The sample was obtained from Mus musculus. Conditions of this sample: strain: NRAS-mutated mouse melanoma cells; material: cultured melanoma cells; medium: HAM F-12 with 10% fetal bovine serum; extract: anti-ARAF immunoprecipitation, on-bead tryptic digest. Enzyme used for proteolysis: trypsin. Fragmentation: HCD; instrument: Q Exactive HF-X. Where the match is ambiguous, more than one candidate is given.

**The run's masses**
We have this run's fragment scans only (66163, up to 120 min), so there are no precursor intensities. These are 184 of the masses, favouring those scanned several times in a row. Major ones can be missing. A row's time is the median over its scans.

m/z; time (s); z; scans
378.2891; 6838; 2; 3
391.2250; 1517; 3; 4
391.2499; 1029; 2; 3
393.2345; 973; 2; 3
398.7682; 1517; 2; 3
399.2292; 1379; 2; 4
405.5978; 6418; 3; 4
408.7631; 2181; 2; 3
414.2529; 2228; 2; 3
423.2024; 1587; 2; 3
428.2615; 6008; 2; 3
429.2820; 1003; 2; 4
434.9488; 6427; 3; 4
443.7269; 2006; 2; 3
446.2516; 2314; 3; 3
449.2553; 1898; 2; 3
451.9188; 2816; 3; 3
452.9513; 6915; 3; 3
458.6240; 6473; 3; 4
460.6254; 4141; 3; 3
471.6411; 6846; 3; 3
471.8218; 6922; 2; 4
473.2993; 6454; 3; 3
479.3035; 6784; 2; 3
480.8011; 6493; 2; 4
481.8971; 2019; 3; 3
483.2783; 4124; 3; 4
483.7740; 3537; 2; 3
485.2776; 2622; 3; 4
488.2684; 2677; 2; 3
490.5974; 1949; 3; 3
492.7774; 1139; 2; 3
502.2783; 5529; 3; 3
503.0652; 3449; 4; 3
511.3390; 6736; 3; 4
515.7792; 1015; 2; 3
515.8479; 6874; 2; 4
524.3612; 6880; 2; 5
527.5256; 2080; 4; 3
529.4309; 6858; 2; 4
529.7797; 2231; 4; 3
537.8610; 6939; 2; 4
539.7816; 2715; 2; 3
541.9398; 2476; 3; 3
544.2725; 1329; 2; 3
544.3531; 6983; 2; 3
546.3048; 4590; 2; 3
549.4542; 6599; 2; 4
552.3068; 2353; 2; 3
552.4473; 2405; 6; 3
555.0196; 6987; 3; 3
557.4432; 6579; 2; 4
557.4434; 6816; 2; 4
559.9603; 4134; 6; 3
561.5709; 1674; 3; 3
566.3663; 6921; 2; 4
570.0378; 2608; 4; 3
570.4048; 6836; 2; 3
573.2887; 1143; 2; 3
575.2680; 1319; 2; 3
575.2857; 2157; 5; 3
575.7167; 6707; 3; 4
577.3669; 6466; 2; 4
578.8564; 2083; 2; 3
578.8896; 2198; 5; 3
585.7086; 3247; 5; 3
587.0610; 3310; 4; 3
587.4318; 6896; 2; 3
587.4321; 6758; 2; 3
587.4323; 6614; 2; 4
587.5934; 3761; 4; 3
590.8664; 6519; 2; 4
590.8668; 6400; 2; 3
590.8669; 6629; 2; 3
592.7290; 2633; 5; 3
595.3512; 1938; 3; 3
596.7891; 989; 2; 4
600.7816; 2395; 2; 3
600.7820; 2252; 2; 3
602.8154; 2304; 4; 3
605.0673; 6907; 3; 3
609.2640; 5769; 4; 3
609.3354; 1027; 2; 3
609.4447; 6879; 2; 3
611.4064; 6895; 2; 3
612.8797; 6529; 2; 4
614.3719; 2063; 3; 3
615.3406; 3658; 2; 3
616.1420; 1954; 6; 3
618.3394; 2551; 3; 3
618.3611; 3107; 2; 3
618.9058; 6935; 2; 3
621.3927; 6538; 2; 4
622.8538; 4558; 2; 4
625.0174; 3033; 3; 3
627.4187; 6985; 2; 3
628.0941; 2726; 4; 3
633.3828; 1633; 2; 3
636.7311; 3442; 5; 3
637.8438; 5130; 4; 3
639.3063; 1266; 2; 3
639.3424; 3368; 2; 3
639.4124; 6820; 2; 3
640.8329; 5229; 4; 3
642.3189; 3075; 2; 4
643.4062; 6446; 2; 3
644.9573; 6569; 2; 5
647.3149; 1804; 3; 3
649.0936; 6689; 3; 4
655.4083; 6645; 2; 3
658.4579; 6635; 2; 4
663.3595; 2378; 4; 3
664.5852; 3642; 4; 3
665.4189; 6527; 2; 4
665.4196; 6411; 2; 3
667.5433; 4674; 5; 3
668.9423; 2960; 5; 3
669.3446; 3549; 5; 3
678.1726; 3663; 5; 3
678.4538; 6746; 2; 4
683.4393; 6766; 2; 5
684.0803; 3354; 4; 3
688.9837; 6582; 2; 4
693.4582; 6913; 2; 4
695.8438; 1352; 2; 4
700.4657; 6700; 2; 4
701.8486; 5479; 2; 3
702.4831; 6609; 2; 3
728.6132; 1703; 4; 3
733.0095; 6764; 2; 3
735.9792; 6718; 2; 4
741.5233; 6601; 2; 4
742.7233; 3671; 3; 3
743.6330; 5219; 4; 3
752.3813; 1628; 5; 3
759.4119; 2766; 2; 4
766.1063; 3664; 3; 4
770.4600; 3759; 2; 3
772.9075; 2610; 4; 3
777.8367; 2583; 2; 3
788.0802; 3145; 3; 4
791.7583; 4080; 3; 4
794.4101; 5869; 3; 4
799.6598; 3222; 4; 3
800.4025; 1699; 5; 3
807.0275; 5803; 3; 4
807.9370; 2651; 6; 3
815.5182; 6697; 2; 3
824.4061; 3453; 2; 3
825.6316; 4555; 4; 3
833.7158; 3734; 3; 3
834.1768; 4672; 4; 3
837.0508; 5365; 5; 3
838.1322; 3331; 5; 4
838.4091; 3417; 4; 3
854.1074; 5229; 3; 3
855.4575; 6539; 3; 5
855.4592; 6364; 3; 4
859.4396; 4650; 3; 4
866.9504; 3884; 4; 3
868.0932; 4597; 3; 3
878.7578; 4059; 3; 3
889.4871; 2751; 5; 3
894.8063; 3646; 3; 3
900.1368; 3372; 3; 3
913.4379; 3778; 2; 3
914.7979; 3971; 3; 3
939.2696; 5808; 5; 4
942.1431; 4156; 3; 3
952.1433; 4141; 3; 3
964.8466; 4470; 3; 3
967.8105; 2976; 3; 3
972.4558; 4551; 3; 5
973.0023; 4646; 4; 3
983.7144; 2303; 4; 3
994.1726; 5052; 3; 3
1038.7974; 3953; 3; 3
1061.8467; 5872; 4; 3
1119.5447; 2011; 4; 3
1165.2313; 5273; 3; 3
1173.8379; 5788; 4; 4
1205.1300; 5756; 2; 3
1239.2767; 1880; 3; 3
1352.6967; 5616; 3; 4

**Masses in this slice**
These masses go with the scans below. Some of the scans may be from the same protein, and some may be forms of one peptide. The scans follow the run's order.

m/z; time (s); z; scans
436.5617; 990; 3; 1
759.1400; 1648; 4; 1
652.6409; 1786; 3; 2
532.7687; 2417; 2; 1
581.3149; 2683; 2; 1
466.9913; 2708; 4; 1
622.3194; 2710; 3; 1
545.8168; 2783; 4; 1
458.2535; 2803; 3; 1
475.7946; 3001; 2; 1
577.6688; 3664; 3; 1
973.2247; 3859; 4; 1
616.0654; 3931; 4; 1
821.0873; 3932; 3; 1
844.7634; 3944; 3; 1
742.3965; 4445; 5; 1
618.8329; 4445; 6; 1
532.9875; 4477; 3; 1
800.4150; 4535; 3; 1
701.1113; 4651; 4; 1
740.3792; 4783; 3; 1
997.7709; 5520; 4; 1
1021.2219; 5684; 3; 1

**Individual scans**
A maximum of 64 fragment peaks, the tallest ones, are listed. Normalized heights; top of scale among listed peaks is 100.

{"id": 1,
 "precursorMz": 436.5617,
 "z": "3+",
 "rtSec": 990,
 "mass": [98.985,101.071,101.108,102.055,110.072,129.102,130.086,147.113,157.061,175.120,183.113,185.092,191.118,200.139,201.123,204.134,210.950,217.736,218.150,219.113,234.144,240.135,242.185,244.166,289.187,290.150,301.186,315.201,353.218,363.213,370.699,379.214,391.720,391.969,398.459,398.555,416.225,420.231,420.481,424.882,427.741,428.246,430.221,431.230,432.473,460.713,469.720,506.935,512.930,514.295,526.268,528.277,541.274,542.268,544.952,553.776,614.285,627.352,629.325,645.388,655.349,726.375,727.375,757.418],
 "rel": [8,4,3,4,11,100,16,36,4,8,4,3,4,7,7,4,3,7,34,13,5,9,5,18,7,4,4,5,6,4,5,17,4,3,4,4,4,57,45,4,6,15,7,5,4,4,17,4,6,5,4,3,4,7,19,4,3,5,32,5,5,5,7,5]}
Explained peaks:
mz,ion
147.11,y1 +K
541.27,y4 +HQE
469.72,y8 2+
526.27,y9 2+ +L
129.10,y1-H2O
130.09,y1-NH3
460.71,y8-H2O 2+
240.14,b2-NH3
353.22,b3-NH3
101.07,a1
101.11,Imm-K
102.06,Imm-E
110.07,Imm-H
Likeliest peptide: QKLPDGQHQEK
Confidence in the match: fairly high

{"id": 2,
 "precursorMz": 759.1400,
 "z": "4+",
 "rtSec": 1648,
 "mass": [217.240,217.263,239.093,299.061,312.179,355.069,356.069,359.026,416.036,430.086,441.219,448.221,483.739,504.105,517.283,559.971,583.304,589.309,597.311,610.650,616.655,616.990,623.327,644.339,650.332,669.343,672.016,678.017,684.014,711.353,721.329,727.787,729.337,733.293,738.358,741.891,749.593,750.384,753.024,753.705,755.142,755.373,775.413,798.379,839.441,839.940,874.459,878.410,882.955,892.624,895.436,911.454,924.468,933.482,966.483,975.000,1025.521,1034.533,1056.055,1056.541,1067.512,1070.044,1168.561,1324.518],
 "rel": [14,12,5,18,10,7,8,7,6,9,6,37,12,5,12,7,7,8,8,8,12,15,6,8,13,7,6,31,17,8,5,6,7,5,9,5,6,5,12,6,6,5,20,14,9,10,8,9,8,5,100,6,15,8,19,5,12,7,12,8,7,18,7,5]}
Explained peaks:
mz,ion
312.18,y2 +HR
441.22,y3 +E
597.31,y5 +GV
711.35,y6 +N
798.38,y7 +S
895.44,y8 +P
448.22,y8 2+
966.48,y9 +A
483.74,y9 2+
1067.51,y10 +T
1168.56,y11 +T
775.41,b14 2+
517.28,b14 3+
839.44,b15 2+ +Q
559.97,b15 3+
882.96,b16 2+ +S
933.48,b17 2+ +T
1034.53,b19 2+ +TT
1070.04,b20 2+ +A
878.41,y8-NH3
874.46,b16-NH3 2+
924.47,b17-H2O 2+
975.00,b18-H2O 2+
1025.52,b19-H2O 2+
839.94,b15 2+ M+1
Likeliest peptide: RPALHPLHRGLGEDQSTTTAPSNGVEHR
Confidence in the match: fairly high

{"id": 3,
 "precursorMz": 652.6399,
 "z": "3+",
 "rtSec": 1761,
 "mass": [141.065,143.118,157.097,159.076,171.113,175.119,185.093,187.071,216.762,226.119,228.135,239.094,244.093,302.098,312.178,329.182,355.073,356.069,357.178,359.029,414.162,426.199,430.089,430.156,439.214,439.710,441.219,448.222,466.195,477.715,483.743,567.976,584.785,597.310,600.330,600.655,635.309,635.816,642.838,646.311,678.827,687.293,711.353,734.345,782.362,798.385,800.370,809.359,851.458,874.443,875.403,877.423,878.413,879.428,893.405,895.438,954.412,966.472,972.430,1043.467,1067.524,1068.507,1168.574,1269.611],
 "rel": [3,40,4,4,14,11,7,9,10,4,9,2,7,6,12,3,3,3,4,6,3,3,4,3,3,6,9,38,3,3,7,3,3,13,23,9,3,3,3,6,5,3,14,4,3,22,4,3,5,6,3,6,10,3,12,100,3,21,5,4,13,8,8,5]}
Relative to scan 2, the neutral mass is about 1077.63 Da lighter. Shared peaks include scan 2's y6, y7, y8, y8 2+, y9, y9 2+, y10 and y11.
Explained peaks:
mz,ion
175.12,y1 +R
312.18,y2 +H
441.22,y3 +E
597.31,y5 +GV
711.35,y6 +N
798.39,y7 +S
895.44,y8 +P
448.22,y8 2+
966.47,y9 +A
483.74,y9 2+
1067.52,y10 +T
1168.57,y11 +T
584.79,y11 2+
1269.61,y12 +T
635.31,y12 2+
678.83,y13 2+ +S
800.37,y15 2+ +DQ
893.41,y17 2+ +GE
171.11,b2 +GL
228.14,b3 +G
357.18,b4 +E
687.29,b7 +DQS
877.42,y8-H2O
878.41,y8-NH3
439.21,y8-H2O 2+
439.71,y8-NH3 2+
734.35,y14-NH3 2+
972.43,b10-H2O
1043.47,b11-H2O
143.12,a2
329.18,a4
157.10,GV internal
159.08,GE-CO internal
185.09,PS internal
187.07,GE internal
244.09,DQ internal
302.10,GED internal
430.16,GEDQ internal
635.82,y12 2+ M+1
Likeliest peptide: GLGEDQSTTTAPSNGVEHR
Confidence in the match: high

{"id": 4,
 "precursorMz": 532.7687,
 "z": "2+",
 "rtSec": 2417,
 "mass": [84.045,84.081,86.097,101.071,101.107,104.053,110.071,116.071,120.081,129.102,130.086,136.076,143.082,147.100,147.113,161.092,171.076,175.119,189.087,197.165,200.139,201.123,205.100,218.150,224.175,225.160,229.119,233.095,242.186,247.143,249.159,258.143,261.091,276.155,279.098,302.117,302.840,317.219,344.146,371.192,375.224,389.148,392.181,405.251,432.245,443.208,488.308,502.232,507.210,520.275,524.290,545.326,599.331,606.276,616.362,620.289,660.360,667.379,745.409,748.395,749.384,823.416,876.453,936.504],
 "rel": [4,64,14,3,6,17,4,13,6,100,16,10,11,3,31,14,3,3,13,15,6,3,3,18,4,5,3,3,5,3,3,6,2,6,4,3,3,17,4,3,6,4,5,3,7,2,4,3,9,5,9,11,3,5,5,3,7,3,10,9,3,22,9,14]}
Explained peaks:
mz,ion
147.11,y1 +K
276.16,y2 +E
375.22,y3 +V
488.31,y4 +L
616.36,y5 +Q
745.41,y6 +E
876.45,y7 +M
189.09,b2 +ST
129.10,y1-H2O
130.09,y1-NH3
258.14,y2-H2O
171.08,b2-H2O
302.12,b3-H2O
161.09,a2
371.19,EQL internal
389.15,MEQ internal
502.23,MEQL internal
84.05,Imm-E-H2O
84.08,Imm-K-NH3
86.10,Imm-L/I
101.07,Imm-Q
101.11,Imm-K
104.05,Imm-M
Likeliest peptide: STMEQLVEK
Confidence in the match: high
Likely interfering peptide: KLYDIDVAK, charge 2, m/z 532.80; its peaks: y2 218.15, b2 242.19, y3 317.22, b3 405.25, y4 432.25, b4 520.28, y5 545.33, y6 660.36, y7 823.42, y8 936.50

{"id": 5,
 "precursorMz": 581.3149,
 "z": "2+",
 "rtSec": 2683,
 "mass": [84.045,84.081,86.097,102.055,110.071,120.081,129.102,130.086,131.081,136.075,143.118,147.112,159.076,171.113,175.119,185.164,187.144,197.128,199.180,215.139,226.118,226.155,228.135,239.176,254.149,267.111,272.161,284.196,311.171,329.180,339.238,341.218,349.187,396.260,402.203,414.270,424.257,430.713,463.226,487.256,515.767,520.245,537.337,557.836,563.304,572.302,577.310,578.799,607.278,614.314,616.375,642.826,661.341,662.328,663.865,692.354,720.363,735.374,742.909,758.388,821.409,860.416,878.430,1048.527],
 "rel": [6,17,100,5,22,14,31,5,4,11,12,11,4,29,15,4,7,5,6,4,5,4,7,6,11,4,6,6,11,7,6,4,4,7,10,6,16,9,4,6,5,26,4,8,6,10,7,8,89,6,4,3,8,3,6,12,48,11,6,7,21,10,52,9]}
Explained peaks:
mz,ion
175.12,y1 +R
463.23,y4 +NSS
520.25,y5 +G
607.28,y6 +S
720.36,y7 +I
821.41,y8 +T
878.43,y9 +G
1048.53,y11 +GL
171.11,b2 +LG
284.20,b3 +L
341.22,b4 +G
402.20,y8-H2O 2+
860.42,y9-H2O
430.71,y9-H2O 2+
487.26,y10-H2O 2+
515.77,y11-H2O 2+
424.26,b5-H2O
537.34,b6-H2O
143.12,a2
131.08,GT-CO internal
159.08,GT internal
187.14,TI-CO internal
197.13,TI-H2O internal
215.14,TI internal
228.14,GLG internal
254.15,LGT-H2O internal
272.16,LGT internal
329.18,GLGT internal
86.10,Imm-L/I
Likeliest peptide: LGLGTISGNSSR
Confidence in the match: high

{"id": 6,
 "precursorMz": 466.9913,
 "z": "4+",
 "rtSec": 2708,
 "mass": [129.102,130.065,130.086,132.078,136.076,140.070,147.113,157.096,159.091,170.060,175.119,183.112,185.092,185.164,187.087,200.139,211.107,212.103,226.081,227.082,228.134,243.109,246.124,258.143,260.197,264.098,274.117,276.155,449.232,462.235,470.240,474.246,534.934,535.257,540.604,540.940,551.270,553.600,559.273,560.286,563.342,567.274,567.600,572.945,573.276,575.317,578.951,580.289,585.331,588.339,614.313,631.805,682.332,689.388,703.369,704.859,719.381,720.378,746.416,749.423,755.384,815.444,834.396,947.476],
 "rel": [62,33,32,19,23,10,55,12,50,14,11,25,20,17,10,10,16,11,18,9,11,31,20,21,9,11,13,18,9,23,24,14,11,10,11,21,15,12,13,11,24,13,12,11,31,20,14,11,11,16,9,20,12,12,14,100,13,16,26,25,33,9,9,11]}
Explained peaks:
mz,ion
147.11,y1 +K
276.16,y2 +E
462.24,y3 +W
575.32,y4 +L
704.86,y10 2+
470.24,y10 3+
755.38,y11 2+ +T
228.13,b2 +LN
129.10,y1-H2O
130.09,y1-NH3
258.14,y2-H2O
211.11,b2-NH3
573.28,b9-NH3 2+
200.14,a2
834.40,PERWHQ internal
159.09,Imm-W
Likeliest peptide: LNQTPERWHQLWEK
Confidence in the match: high

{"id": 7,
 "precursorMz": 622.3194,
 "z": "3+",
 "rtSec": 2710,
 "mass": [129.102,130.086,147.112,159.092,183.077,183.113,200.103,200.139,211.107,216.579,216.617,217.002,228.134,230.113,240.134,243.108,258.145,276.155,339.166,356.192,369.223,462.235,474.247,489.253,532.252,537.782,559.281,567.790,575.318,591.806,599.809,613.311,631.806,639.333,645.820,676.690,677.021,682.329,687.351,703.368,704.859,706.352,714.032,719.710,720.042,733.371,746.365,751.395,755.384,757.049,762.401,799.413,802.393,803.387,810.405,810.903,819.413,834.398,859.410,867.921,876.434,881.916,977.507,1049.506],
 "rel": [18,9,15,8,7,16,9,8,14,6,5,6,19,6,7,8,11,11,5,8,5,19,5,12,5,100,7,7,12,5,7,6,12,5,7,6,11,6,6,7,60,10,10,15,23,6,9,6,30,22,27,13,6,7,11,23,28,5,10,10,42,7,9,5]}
Same neutral mass as scan 6, in a different charge state and at about the same time. Recurring here: scan 6's b2, y1, y2, y3, y4, y10 2+ and y11 2+.
Explained peaks:
mz,ion
147.11,y1 +K
276.16,y2 +E
462.24,y3 +W
575.32,y4 +L
591.81,y8 2+
704.86,y10 2+ +PE
755.38,y11 2+ +T
819.41,y12 2+ +Q
876.43,y13 2+ +N
228.13,b2 +LN
356.19,b3 +Q
645.82,b10 2+
129.10,y1-H2O
130.09,y1-NH3
258.15,y2-H2O
810.41,y12-H2O 2+
810.90,y12-NH3 2+
867.92,y13-NH3 2+
211.11,b2-NH3
339.17,b3-NH3
200.14,a2
230.11,QT internal
243.11,NQ internal
834.40,PERWHQ internal
159.09,Imm-W
Likeliest peptide: LNQTPERWHQLWEK
Confidence in the match: high

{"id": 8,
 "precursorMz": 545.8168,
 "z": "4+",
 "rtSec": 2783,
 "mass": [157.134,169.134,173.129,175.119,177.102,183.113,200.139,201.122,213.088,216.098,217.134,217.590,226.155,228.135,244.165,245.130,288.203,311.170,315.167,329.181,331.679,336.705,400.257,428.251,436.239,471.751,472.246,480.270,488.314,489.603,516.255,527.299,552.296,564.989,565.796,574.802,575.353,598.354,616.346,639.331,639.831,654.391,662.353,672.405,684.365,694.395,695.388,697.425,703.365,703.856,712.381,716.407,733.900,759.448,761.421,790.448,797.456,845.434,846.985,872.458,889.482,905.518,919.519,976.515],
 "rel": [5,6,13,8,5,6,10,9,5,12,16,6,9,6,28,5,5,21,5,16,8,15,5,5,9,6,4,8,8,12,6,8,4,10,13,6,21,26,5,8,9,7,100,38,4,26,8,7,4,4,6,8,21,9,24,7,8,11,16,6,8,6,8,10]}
Explained peaks:
mz,ion
244.17,y2 +PK
694.40,y18 3+
733.90,b13 2+
489.60,b13 3+
790.45,b14 2+ +I
527.30,b14 3+
846.99,b15 2+ +L
564.99,b15 3+
226.16,y2-H2O
697.43,y6-NH3
217.13,b4-NH3 2+
169.13,a2
Likeliest peptide: VPRPTEGSHLRVHILPFPK
Confidence in the match: fairly high

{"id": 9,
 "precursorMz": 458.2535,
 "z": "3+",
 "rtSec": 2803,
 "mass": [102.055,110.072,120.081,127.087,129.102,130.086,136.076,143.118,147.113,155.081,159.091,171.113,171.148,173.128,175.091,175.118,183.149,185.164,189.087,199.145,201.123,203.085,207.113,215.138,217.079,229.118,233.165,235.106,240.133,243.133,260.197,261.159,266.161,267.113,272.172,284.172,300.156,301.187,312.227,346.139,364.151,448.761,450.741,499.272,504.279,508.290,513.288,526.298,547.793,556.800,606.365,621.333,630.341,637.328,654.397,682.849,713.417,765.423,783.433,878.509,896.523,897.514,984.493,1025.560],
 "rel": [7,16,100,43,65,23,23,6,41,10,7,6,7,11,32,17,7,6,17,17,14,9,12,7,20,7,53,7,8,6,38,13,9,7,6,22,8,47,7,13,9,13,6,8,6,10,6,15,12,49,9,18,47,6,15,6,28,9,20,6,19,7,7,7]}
Explained peaks:
mz,ion
147.11,y1 +K
284.17,y2 +H
207.11,y3 2+ +E
526.30,y4 +L
654.40,y5 +K
783.43,y6 +E
896.52,y7 +I
448.76,y7 2+
1025.56,y8 +E
513.29,y8 2+
556.80,y9 2+ +S
630.34,y10 2+ +F
261.16,b2 +LF
129.10,y1-H2O
130.09,y1-NH3
266.16,y2-H2O
508.29,y4-H2O
765.42,y6-H2O
878.51,y7-H2O
504.28,y8-H2O 2+
547.79,y9-H2O 2+
621.33,y10-H2O 2+
233.17,a2
215.14,EI-CO internal
235.11,FS internal
243.13,EI internal
346.14,FSE-H2O internal
364.15,FSE internal
102.06,Imm-E
110.07,Imm-H
120.08,Imm-F
Likeliest peptide: LFSEIEKLEHK
Confidence in the match: high

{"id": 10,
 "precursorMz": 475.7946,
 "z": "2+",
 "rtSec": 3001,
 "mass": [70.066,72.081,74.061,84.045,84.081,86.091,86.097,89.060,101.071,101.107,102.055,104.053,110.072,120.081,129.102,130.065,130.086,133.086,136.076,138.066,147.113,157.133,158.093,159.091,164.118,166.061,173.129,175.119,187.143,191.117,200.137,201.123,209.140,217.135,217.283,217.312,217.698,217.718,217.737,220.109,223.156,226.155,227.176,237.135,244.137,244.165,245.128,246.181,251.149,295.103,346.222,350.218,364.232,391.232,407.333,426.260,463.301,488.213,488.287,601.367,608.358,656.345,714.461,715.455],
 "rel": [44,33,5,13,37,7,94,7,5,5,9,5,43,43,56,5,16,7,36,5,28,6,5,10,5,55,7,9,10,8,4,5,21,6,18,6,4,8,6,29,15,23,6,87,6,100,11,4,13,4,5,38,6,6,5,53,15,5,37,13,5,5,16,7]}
Explained peaks:
mz,ion
147.11,y1 +K
244.17,y2 +P
391.23,y3 +F
488.29,y4 +P
601.37,y5 +L
714.46,y6 +I
426.26,y7 2+ +H
237.14,b2 +VH
350.22,b3 +I
463.30,b4 +L
129.10,y1-H2O
130.09,y1-NH3
226.16,y2-H2O
209.14,a2
217.14,PF-CO internal
223.16,HI-CO internal
227.18,IL internal
245.13,PF internal
251.15,HI internal
364.23,HIL internal
70.07,Imm-P
72.08,Imm-V
84.08,Imm-K-NH3
86.10,Imm-L/I
101.11,Imm-K
110.07,Imm-H
120.08,Imm-F
Likeliest peptide: VHILPFPK
Confidence in the match: high

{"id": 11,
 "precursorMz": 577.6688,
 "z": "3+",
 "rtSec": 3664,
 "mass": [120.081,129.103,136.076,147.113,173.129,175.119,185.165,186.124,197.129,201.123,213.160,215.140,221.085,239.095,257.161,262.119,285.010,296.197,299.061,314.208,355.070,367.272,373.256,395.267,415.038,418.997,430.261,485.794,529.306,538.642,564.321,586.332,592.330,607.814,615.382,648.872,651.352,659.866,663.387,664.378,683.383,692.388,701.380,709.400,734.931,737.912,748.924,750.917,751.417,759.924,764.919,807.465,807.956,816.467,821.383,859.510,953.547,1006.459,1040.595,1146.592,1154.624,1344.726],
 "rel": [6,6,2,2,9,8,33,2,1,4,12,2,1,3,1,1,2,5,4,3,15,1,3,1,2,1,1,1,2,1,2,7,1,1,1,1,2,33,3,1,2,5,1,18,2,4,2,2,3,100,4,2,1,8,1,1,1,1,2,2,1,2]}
Explained peaks:
mz,ion
175.12,y1 +R
373.26,y3 +VV
615.38,y5 +LE
485.79,y8 2+ +AQR
529.31,y9 2+ +S
586.33,y10 2+ +N
659.87,y11 2+ +F
709.40,y12 2+ +V
759.92,y13 2+ +T
816.47,y14 2+ +I
213.16,b2 +VI
314.21,b3 +T
257.16,y2-NH3
953.55,y8-NH3
1040.60,y9-NH3
1154.62,y10-NH3
651.35,y11-NH3 2+
750.92,y13-H2O 2+
751.42,y13-NH3 2+
807.47,y14-H2O 2+
807.96,y14-NH3 2+
296.20,b3-H2O
395.27,b4-H2O
185.17,a2
173.13,TV-CO internal
197.13,IT-H2O internal
201.12,TV internal
215.14,IT internal
262.12,FN internal
120.08,Imm-F
Likeliest peptide: VITVFNSAQRLEVVR
Confidence in the match: high

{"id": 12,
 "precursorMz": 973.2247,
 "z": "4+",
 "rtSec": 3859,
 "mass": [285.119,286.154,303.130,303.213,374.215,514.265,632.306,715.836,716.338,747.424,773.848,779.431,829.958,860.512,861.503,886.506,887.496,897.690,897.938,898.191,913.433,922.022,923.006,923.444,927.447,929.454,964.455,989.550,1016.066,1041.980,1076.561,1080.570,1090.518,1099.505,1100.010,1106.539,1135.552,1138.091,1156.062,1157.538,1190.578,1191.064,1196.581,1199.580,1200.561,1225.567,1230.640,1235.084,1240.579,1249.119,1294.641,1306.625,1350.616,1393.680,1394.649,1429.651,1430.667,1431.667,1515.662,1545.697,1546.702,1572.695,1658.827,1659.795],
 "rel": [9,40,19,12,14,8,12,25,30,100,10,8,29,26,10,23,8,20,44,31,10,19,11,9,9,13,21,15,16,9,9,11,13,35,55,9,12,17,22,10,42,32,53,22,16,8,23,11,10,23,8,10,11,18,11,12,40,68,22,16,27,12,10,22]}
Explained peaks:
mz,ion
747.42,y7
374.22,y7 2+
860.51,y8 +L
989.55,y9 +E
1306.63,y12 +DDS
1393.68,y13 +S
1041.98,b18 2+
1099.51,b19 2+ +D
1156.06,b20 2+ +I
1199.58,b21 2+ +S
1249.12,b22 2+ +V
1515.66,b27 2+
1090.52,b19-H2O 2+
1190.58,b21-H2O 2+
1191.06,b21-NH3 2+
1240.58,b22-NH3 2+
514.27,VEER internal
1100.01,b19 2+ M+1
Likeliest peptide: TGTIVEERVNRPGWNEEDDISVSDDSELPTSTTLK
Confidence in the match: fairly high

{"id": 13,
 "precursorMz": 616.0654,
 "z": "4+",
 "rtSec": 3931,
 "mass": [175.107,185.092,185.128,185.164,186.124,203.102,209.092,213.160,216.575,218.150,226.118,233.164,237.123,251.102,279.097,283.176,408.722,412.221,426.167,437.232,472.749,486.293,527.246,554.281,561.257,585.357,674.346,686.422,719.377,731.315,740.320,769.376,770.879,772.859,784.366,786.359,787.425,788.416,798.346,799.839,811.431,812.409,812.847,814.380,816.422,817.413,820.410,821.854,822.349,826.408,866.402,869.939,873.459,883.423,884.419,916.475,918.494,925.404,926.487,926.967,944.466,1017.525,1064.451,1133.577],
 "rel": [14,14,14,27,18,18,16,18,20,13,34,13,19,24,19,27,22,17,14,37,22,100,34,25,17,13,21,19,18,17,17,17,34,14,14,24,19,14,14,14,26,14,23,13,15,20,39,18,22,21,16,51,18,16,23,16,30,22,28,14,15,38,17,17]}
Explained peaks:
mz,ion
811.43,y9
770.88,y15 2+
820.41,y16 2+ +V
869.94,y17 2+ +V
926.49,y18 2+ +I
185.13,b2 +LA
186.12,y2-H2O
817.41,b14-NH3 2+
Likeliest peptide: LADYFIVVGYDHEKPGPGEGLGK
Confidence in the match: fairly high

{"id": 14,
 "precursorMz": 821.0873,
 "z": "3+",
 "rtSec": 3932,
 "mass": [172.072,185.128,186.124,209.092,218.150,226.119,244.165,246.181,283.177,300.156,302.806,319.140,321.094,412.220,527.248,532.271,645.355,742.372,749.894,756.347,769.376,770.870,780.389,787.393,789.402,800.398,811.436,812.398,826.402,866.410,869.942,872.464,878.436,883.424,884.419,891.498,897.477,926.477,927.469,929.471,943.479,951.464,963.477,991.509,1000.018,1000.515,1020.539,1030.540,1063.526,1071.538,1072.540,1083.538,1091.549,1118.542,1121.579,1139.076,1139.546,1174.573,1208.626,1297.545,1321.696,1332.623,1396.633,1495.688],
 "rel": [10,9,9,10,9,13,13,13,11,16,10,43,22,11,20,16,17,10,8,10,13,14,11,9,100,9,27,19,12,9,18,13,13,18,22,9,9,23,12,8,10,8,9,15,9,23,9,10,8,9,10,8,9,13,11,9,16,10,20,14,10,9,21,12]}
The same neutral mass as scan 13, at another charge and at about the same time. Recurring here: that scan's b2, y9, y15 2+, y17 2+ and y18 2+.
Explained peaks:
mz,ion
811.44,y9
742.37,y14 2+
770.87,y15 2+ +G
869.94,y17 2+ +VV
926.48,y18 2+ +I
1000.02,y19 2+ +F
1139.08,y21 2+ +DY
1174.57,y22 2+ +A
185.13,b2 +LA
300.16,b3 +D
951.46,b17 2+
186.12,y2-H2O
991.51,y19-NH3 2+
1072.54,y20-H2O 2+
Likeliest peptide: LADYFIVVGYDHEKPGPGEGLGK
Confidence in the match: fairly high

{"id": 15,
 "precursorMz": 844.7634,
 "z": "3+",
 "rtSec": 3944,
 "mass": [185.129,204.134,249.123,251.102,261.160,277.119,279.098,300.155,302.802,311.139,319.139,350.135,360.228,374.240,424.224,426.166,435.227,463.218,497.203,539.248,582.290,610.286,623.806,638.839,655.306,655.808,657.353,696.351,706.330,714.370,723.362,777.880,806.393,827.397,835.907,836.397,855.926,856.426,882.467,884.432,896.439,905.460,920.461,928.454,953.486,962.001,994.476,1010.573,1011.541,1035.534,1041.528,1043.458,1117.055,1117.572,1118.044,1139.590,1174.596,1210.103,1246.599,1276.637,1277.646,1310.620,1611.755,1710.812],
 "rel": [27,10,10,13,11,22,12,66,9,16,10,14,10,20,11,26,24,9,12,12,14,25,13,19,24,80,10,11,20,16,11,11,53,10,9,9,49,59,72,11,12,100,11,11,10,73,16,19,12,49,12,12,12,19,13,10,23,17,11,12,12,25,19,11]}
Explained peaks:
mz,ion
204.13,y2 +GK
374.24,y4 +GL
657.35,y7 +PGE
714.37,y8 +G
882.47,y10 +PA
1010.57,y11 +K
1139.59,y12 +E
638.84,y13 2+ +H
696.35,y14 2+ +D
777.88,y15 2+ +Y
1611.76,y16 +G
806.39,y16 2+
1710.81,y17 +V
855.93,y17 2+
905.46,y18 2+ +V
962.00,y19 2+ +I
1035.53,y20 2+ +F
1117.06,y21 2+ +Y
1174.60,y22 2+ +D
1210.10,y23 2+ +A
185.13,b2 +LA
300.16,b3 +D
463.22,b4 +Y
610.29,b5 +F
723.36,b6 +I
896.44,y18-H2O 2+
953.49,y19-NH3 2+
582.29,a5
251.10,DY-CO internal
261.16,FI internal
279.10,DY internal
311.14,YF internal
350.14,ADY internal
360.23,FIV internal
424.22,YFI internal
426.17,DYF internal
497.20,ADYF internal
539.25,DYFI internal
856.43,y17 2+ M+1
Likeliest peptide: LADYFIVVGYDHEKPAGPGEGLGK
Confidence in the match: high

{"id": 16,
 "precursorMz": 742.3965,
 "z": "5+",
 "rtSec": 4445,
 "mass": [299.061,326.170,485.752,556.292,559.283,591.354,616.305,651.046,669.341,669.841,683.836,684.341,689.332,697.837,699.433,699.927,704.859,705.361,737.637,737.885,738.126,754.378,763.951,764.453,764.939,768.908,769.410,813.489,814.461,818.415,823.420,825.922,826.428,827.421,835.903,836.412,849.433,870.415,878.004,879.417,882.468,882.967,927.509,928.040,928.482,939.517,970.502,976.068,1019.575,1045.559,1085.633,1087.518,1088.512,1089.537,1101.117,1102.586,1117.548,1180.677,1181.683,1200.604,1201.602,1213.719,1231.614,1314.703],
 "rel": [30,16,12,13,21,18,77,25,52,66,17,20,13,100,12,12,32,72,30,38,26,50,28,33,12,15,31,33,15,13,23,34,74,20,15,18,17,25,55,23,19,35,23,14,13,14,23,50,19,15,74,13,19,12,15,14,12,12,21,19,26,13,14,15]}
Explained peaks:
mz,ion
1085.63,y10
1213.72,y11 +K
699.43,y13 2+ +AL
763.95,y14 2+ +E
813.49,y15 2+ +V
878.00,y16 2+ +E
976.07,y18 2+ +PV
651.05,y18 3+
1019.58,y19 2+ +S
1101.12,y20 2+ +Y
823.42,b7
970.50,b8 +F
485.75,b8 2+
1117.55,b9 +F
559.28,b9 2+
1231.61,b10 +N
616.31,b10 2+
697.84,b11 2+ +Y
754.38,b12 2+ +L
835.90,b13 2+ +Y
879.42,b14 2+ +S
689.33,b11-NH3 2+
870.42,b14-H2O 2+
326.17,PVE internal
764.45,y14 2+ M+1
Likeliest peptide: MHTRSPIFFNYLYSPVEVEALKPNVNVSSLKK
Confidence in the match: fairly high

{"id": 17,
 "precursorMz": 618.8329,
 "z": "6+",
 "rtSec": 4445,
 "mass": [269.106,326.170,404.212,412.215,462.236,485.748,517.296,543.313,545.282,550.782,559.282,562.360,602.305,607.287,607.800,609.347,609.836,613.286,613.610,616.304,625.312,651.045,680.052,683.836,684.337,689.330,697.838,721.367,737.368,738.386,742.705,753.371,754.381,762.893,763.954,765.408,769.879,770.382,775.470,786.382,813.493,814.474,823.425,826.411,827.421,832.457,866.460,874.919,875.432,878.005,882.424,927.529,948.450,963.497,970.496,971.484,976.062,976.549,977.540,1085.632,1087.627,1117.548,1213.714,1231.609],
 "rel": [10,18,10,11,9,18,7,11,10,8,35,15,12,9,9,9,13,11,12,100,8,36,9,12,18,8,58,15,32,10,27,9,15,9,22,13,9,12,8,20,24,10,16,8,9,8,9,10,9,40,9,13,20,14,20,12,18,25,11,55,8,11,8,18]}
The same neutral mass as scan 16, in a different charge state and at about the same time. Shared peaks include that scan's b12 2+, y10, y11, y14 2+, y15 2+, y16 2+, y18 2+ and y18 3+.
Explained peaks:
mz,ion
562.36,y5
775.47,y7 +NV
1085.63,y10 +PNV
543.31,y10 2+
1213.71,y11 +K
763.95,y14 2+ +EAL
813.49,y15 2+ +V
878.01,y16 2+ +E
927.53,y17 2+ +V
976.06,y18 2+ +P
651.05,y18 3+
680.05,y19 3+ +S
269.11,b2 +MH
613.29,b5 +TRS
823.43,b7 +PI
412.22,b7 2+
970.50,b8 +F
485.75,b8 2+
1117.55,b9 +F
559.28,b9 2+
1231.61,b10 +N
616.30,b10 2+
697.84,b11 2+ +Y
754.38,b12 2+ +L
550.78,b9-NH3 2+
607.80,b10-NH3 2+
689.33,b11-NH3 2+
326.17,PVE internal
Likeliest peptide: MHTRSPIFFNYLYSPVEVEALKPNVNVSSLKK
Confidence in the match: high

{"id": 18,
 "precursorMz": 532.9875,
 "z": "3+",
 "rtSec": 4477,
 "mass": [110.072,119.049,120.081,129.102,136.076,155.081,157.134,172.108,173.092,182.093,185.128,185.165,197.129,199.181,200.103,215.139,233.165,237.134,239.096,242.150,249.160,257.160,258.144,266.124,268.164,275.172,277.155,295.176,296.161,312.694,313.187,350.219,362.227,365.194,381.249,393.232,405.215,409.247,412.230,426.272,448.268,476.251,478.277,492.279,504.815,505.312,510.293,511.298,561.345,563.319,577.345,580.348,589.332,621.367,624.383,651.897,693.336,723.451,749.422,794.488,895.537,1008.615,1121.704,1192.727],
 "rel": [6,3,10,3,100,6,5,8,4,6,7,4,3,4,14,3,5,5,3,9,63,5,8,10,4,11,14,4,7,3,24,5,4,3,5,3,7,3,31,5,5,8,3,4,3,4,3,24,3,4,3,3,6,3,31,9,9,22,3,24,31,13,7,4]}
Explained peaks:
mz,ion
275.17,y2 +QK
412.23,y3 +H
511.30,y4 +V
624.38,y5 +I
312.69,y5 2+
723.45,y6 +V
362.23,y6 2+
794.49,y7 +A
895.54,y8 +T
448.27,y8 2+
1008.62,y9 +L
504.82,y9 2+
1121.70,y10 +L
277.16,b2 +YL
405.22,b3 +Q
476.25,b4 +A
589.33,b5 +L
129.10,y1-H2O
257.16,y2-H2O
258.14,y2-NH3
651.90,y12-H2O 2+
249.16,a2
155.08,TA-H2O internal
157.13,AL-CO internal
172.11,QA-CO internal
173.09,TA internal
185.13,AL internal
197.13,LT-H2O internal
200.10,QA internal
215.14,LT internal
237.13,VH internal
242.15,LQ internal
266.12,HQ internal
313.19,LQA internal
350.22,IVH internal
365.19,VHQ internal
426.27,LQAL internal
478.28,IVHQ internal
110.07,Imm-H
136.08,Imm-Y
505.31,y9 2+ M+1
Likeliest peptide: YLQALLTAVIVHQK
Confidence in the match: high

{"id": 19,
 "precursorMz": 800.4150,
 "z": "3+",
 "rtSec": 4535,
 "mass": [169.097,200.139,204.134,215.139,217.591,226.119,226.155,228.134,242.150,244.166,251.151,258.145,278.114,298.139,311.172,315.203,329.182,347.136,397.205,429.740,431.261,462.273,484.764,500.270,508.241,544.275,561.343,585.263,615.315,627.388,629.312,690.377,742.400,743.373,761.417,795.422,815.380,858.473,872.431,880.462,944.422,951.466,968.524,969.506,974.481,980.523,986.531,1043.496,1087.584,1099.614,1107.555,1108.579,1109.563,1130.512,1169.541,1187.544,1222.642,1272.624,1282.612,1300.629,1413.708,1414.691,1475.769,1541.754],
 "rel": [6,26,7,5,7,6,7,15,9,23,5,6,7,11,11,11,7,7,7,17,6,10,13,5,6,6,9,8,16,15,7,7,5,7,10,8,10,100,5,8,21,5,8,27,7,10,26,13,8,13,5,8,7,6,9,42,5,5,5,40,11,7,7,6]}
Explained peaks:
mz,ion
244.17,y2 +PK
315.20,y3 +A
462.27,y4 +F
561.34,y5 +V
690.38,y6 +E
761.42,y7 +A
858.47,y8 +P
429.74,y8 2+
986.53,y9 +Q
1099.61,y10 +I
258.15,b2 +KE
500.27,b4 +EI
629.31,b5 +E
815.38,b7 +GE
944.42,b8 +E
1043.50,b9 +V
1130.51,b10 +S
1187.54,b11 +G
1300.63,b12 +L
1413.71,b13 +I
1541.75,b14 +Q
226.16,y2-H2O
968.52,y9-H2O
484.76,y9-H2O 2+
1169.54,b11-H2O
585.26,b11-H2O 2+
1282.61,b12-H2O
169.10,PA internal
226.12,QP internal
242.15,IQ internal
298.14,PAE internal
397.21,PAEV internal
544.28,PAEVF internal
615.32,PAEVFA internal
Likeliest peptide: KEEIEGEEVSGLIQPAEVFAPK
Confidence in the match: high

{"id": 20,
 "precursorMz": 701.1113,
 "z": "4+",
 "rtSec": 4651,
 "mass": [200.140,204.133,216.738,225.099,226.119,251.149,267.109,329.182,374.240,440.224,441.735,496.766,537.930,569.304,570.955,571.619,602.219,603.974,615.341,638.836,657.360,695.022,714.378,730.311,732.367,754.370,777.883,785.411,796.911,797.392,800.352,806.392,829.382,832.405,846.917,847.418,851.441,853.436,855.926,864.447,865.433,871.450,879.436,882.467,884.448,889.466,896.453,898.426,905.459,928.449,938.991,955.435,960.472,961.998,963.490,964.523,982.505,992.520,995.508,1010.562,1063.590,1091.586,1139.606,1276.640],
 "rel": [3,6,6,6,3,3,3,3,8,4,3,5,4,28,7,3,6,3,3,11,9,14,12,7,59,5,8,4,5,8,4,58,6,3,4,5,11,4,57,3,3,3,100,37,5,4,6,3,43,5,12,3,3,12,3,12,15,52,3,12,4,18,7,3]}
Relative to scan 15, this peptide measures about 269.15 Da heavier. Recurring here: that scan's y11, y12, y13 2+, y15 2+, y16 2+, y17 2+, y18 2+ and y19 2+. Shifted by that mass: that scan's b3 to 569.30 (b5 here), b4 to 732.37 (b6 here), b5 to 879.44 (b7 here), b6 to 992.52 (b8 here).
Explained peaks:
mz,ion
204.13,y2 +GK
374.24,y4 +GL
657.36,y7 +PGE
329.18,y7 2+
714.38,y8 +G
785.41,y9 +A
882.47,y10 +P
441.74,y10 2+
1010.56,y11 +K
1139.61,y12 +E
638.84,y13 2+ +H
777.88,y15 2+ +YD
806.39,y16 2+ +G
537.93,y16 3+
855.93,y17 2+ +V
570.96,y17 3+
905.46,y18 2+ +V
603.97,y18 3+
962.00,y19 2+ +I
569.30,b5
732.37,b6 +Y
879.44,b7 +F
440.22,b7 2+
992.52,b8 +I
496.77,b8 2+
1091.59,b9 +V
865.43,y10-NH3
797.39,y16-H2O 2+
846.92,y17-H2O 2+
847.42,y17-NH3 2+
615.34,b11-H2O 2+
851.44,a7
964.52,a8
1063.59,a9
226.12,PAG internal
267.11,HE internal
Likeliest peptide: [Acetyl]-ARLADYFIVVGYDHEKPAGPGEGLGK
Confidence in the match: high

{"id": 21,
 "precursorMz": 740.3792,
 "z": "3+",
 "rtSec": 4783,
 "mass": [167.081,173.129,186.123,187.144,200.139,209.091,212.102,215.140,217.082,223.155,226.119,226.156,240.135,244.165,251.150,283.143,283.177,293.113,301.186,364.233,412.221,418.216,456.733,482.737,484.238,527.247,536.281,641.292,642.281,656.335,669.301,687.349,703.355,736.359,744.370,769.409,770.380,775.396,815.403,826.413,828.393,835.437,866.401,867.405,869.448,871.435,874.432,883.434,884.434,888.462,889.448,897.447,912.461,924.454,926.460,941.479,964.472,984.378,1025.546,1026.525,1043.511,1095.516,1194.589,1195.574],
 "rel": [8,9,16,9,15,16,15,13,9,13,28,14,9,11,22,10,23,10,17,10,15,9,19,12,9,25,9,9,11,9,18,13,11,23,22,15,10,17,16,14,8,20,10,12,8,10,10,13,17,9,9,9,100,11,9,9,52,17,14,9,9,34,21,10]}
Explained peaks:
mz,ion
244.17,y2 +PK
687.35,y7
744.37,y8 +G
815.40,y9 +A
912.46,y10 +P
456.73,y10 2+
1025.55,y11 +I
212.10,b4 2+
536.28,b5 +L
736.36,b7 +AE
835.44,b8 +V
418.22,b8 2+
964.47,b9 +E
482.74,b9 2+
1095.52,b10 +M
1194.59,b11 +V
924.45,b18 2+
226.16,y2-H2O
223.16,HI-CO internal
226.12,PAG internal
251.15,HI internal
Likeliest peptide: GHIDLAEVEMVIPAGPSMGAPK
Confidence in the match: high

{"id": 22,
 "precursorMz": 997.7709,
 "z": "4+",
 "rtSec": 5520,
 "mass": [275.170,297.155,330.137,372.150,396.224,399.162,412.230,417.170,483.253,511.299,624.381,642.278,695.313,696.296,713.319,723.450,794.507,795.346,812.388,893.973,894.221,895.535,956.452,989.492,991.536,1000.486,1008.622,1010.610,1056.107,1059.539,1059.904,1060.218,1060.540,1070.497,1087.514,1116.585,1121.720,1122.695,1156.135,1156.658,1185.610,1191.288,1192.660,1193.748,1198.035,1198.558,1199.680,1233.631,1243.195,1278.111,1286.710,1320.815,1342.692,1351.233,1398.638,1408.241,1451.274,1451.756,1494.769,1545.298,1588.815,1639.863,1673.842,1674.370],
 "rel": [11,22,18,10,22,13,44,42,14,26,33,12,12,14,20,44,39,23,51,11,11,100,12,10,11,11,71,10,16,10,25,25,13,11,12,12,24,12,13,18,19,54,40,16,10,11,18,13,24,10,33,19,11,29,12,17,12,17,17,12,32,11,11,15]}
Compared with scan 18, this peptide measures about 2391.11 Da heavier. Recurring here: that scan's y2, y3, y4, y5, y6, y8, y9 and y10.
Explained peaks:
mz,ion
275.17,y2 +QK
412.23,y3 +H
511.30,y4 +V
624.38,y5 +I
723.45,y6 +V
895.54,y8 +TA
1008.62,y9 +L
1121.72,y10 +L
1320.82,y12 +QA
1056.11,y18 2+
1156.14,y20 2+ +SI
1199.68,y21 2+ +S
1243.20,y22 2+ +S
1286.71,y23 2+ +S
1351.23,y24 2+ +E
1451.27,y26 2+ +SL
1494.77,y27 2+ +S
1545.30,y28 2+ +T
1588.82,y29 2+ +S
1191.29,y33 3+
330.14,b3 +SQN
417.17,b4 +S
642.28,b6 +PQ
713.32,b7 +A
812.39,b8 +V
1000.49,b10 +ST
1087.51,b11 +S
1278.11,b24 2+
1398.64,b26 2+ +LQ
1342.69,y24-NH3 2+
399.16,b4-H2O
695.31,b7-H2O
696.30,b7-NH3
1673.84,b32-H2O 2+
297.16,PQA internal
396.22,PQAV internal
483.25,PQAVS internal
Likeliest peptide: SQNSPQAVSTSSLESSSSIEQEKYLQALLTAVIVHQK
Confidence in the match: high

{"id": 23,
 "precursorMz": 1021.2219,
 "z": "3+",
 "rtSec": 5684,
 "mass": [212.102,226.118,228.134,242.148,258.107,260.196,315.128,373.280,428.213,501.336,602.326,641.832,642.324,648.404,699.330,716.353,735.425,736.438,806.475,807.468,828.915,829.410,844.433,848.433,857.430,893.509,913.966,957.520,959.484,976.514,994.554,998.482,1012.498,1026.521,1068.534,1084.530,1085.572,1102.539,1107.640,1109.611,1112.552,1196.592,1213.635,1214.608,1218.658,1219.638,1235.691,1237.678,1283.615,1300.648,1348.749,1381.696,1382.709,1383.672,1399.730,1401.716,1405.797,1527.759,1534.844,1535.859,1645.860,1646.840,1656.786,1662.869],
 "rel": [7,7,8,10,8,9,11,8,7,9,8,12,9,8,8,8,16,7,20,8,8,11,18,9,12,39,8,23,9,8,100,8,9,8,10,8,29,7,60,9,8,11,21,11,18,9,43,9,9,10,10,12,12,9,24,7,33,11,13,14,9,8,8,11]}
Explained peaks:
mz,ion
260.20,y2 +IK
373.28,y3 +L
501.34,y4 +Q
648.40,y5 +F
735.43,y6 +S
806.48,y7 +A
893.51,y8 +S
994.55,y9 +T
1107.64,y10 +I
1235.69,y11 +Q
1405.80,y13 +GL
1534.84,y14 +E
1109.61,y20 2+
602.33,b5
844.43,b7 +NQ
957.52,b8 +L
1085.57,b9 +Q
1213.64,b10 +Q
1300.65,b11 +S
1399.73,b12 +V
828.92,b14 2+ +QE
857.43,b15 2+ +G
913.97,b16 2+ +L
1401.72,b25 2+
1218.66,y11-NH3
1645.86,y15-NH3
1068.53,b9-NH3
1196.59,b10-NH3
641.83,b11-H2O 2+
642.32,b11-NH3 2+
1382.71,b12-NH3
848.43,b15-H2O 2+
228.13,VQ internal
242.15,QL internal
258.11,QE internal
315.13,QEG internal
428.21,QEGL internal
829.41,b14 2+ M+1
1535.86,y14 M+1
Likeliest peptide: KITMQNQLQQSVQEGLQITSASFQLIK
Confidence in the match: fairly high

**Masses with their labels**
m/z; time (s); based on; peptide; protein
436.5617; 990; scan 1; QKLPDGQHQEK; Sbf2
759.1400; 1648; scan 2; RPALHPLHRGLGEDQSTTTAPSNGVEHR; Sbf2
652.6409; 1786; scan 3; GLGEDQSTTTAPSNGVEHR; Sbf2
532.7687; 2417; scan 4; STMEQLVEK; Sbf2
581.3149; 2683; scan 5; LGLGTISGNSSR; Sbf2
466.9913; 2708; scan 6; LNQTPERWHQLWEK; Sbf2
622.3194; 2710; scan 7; LNQTPERWHQLWEK; Sbf2
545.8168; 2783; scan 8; VPRPTEGSHLRVHILPFPK; Sbf2
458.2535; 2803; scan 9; LFSEIEKLEHK; Sbf2
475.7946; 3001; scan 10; VHILPFPK; Sbf2
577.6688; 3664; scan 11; VITVFNSAQRLEVVR; Sbf2
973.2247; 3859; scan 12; TGTIVEERVNRPGWNEEDDISVSDDSELPTSTTLK; Sbf2
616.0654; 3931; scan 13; LADYFIVVGYDHEKPGPGEGLGK; a variant or close relative of Sbf2
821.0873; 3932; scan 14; LADYFIVVGYDHEKPGPGEGLGK; a variant or close relative of Sbf2
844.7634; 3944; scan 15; LADYFIVVGYDHEKPAGPGEGLGK; Sbf2
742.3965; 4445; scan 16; MHTRSPIFFNYLYSPVEVEALKPNVNVSSLKK; Sbf2
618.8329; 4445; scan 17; MHTRSPIFFNYLYSPVEVEALKPNVNVSSLKK; Sbf2
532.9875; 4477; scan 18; YLQALLTAVIVHQK; Sbf2
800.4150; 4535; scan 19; KEEIEGEEVSGLIQPAEVFAPK; Sbf2
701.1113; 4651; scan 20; [Acetyl]-ARLADYFIVVGYDHEKPAGPGEGLGK; Sbf2
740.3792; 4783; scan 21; GHIDLAEVEMVIPAGPSMGAPK; Sbf2
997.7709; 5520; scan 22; SQNSPQAVSTSSLESSSSIEQEKYLQALLTAVIVHQK; Sbf2
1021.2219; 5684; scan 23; KITMQNQLQQSVQEGLQITSASFQLIK; Sbf2

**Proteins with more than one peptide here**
- Scans 1, 2, 3, 4, 5, 6, 7, 8, 9, 10, 11, 12, 13, 14, 15, 16, 17, 18, 19, 20, 21, 22 and 23: 20 peptides of Myotubularin-related protein 13 (Sbf2, E9PXF8) or of its close relatives.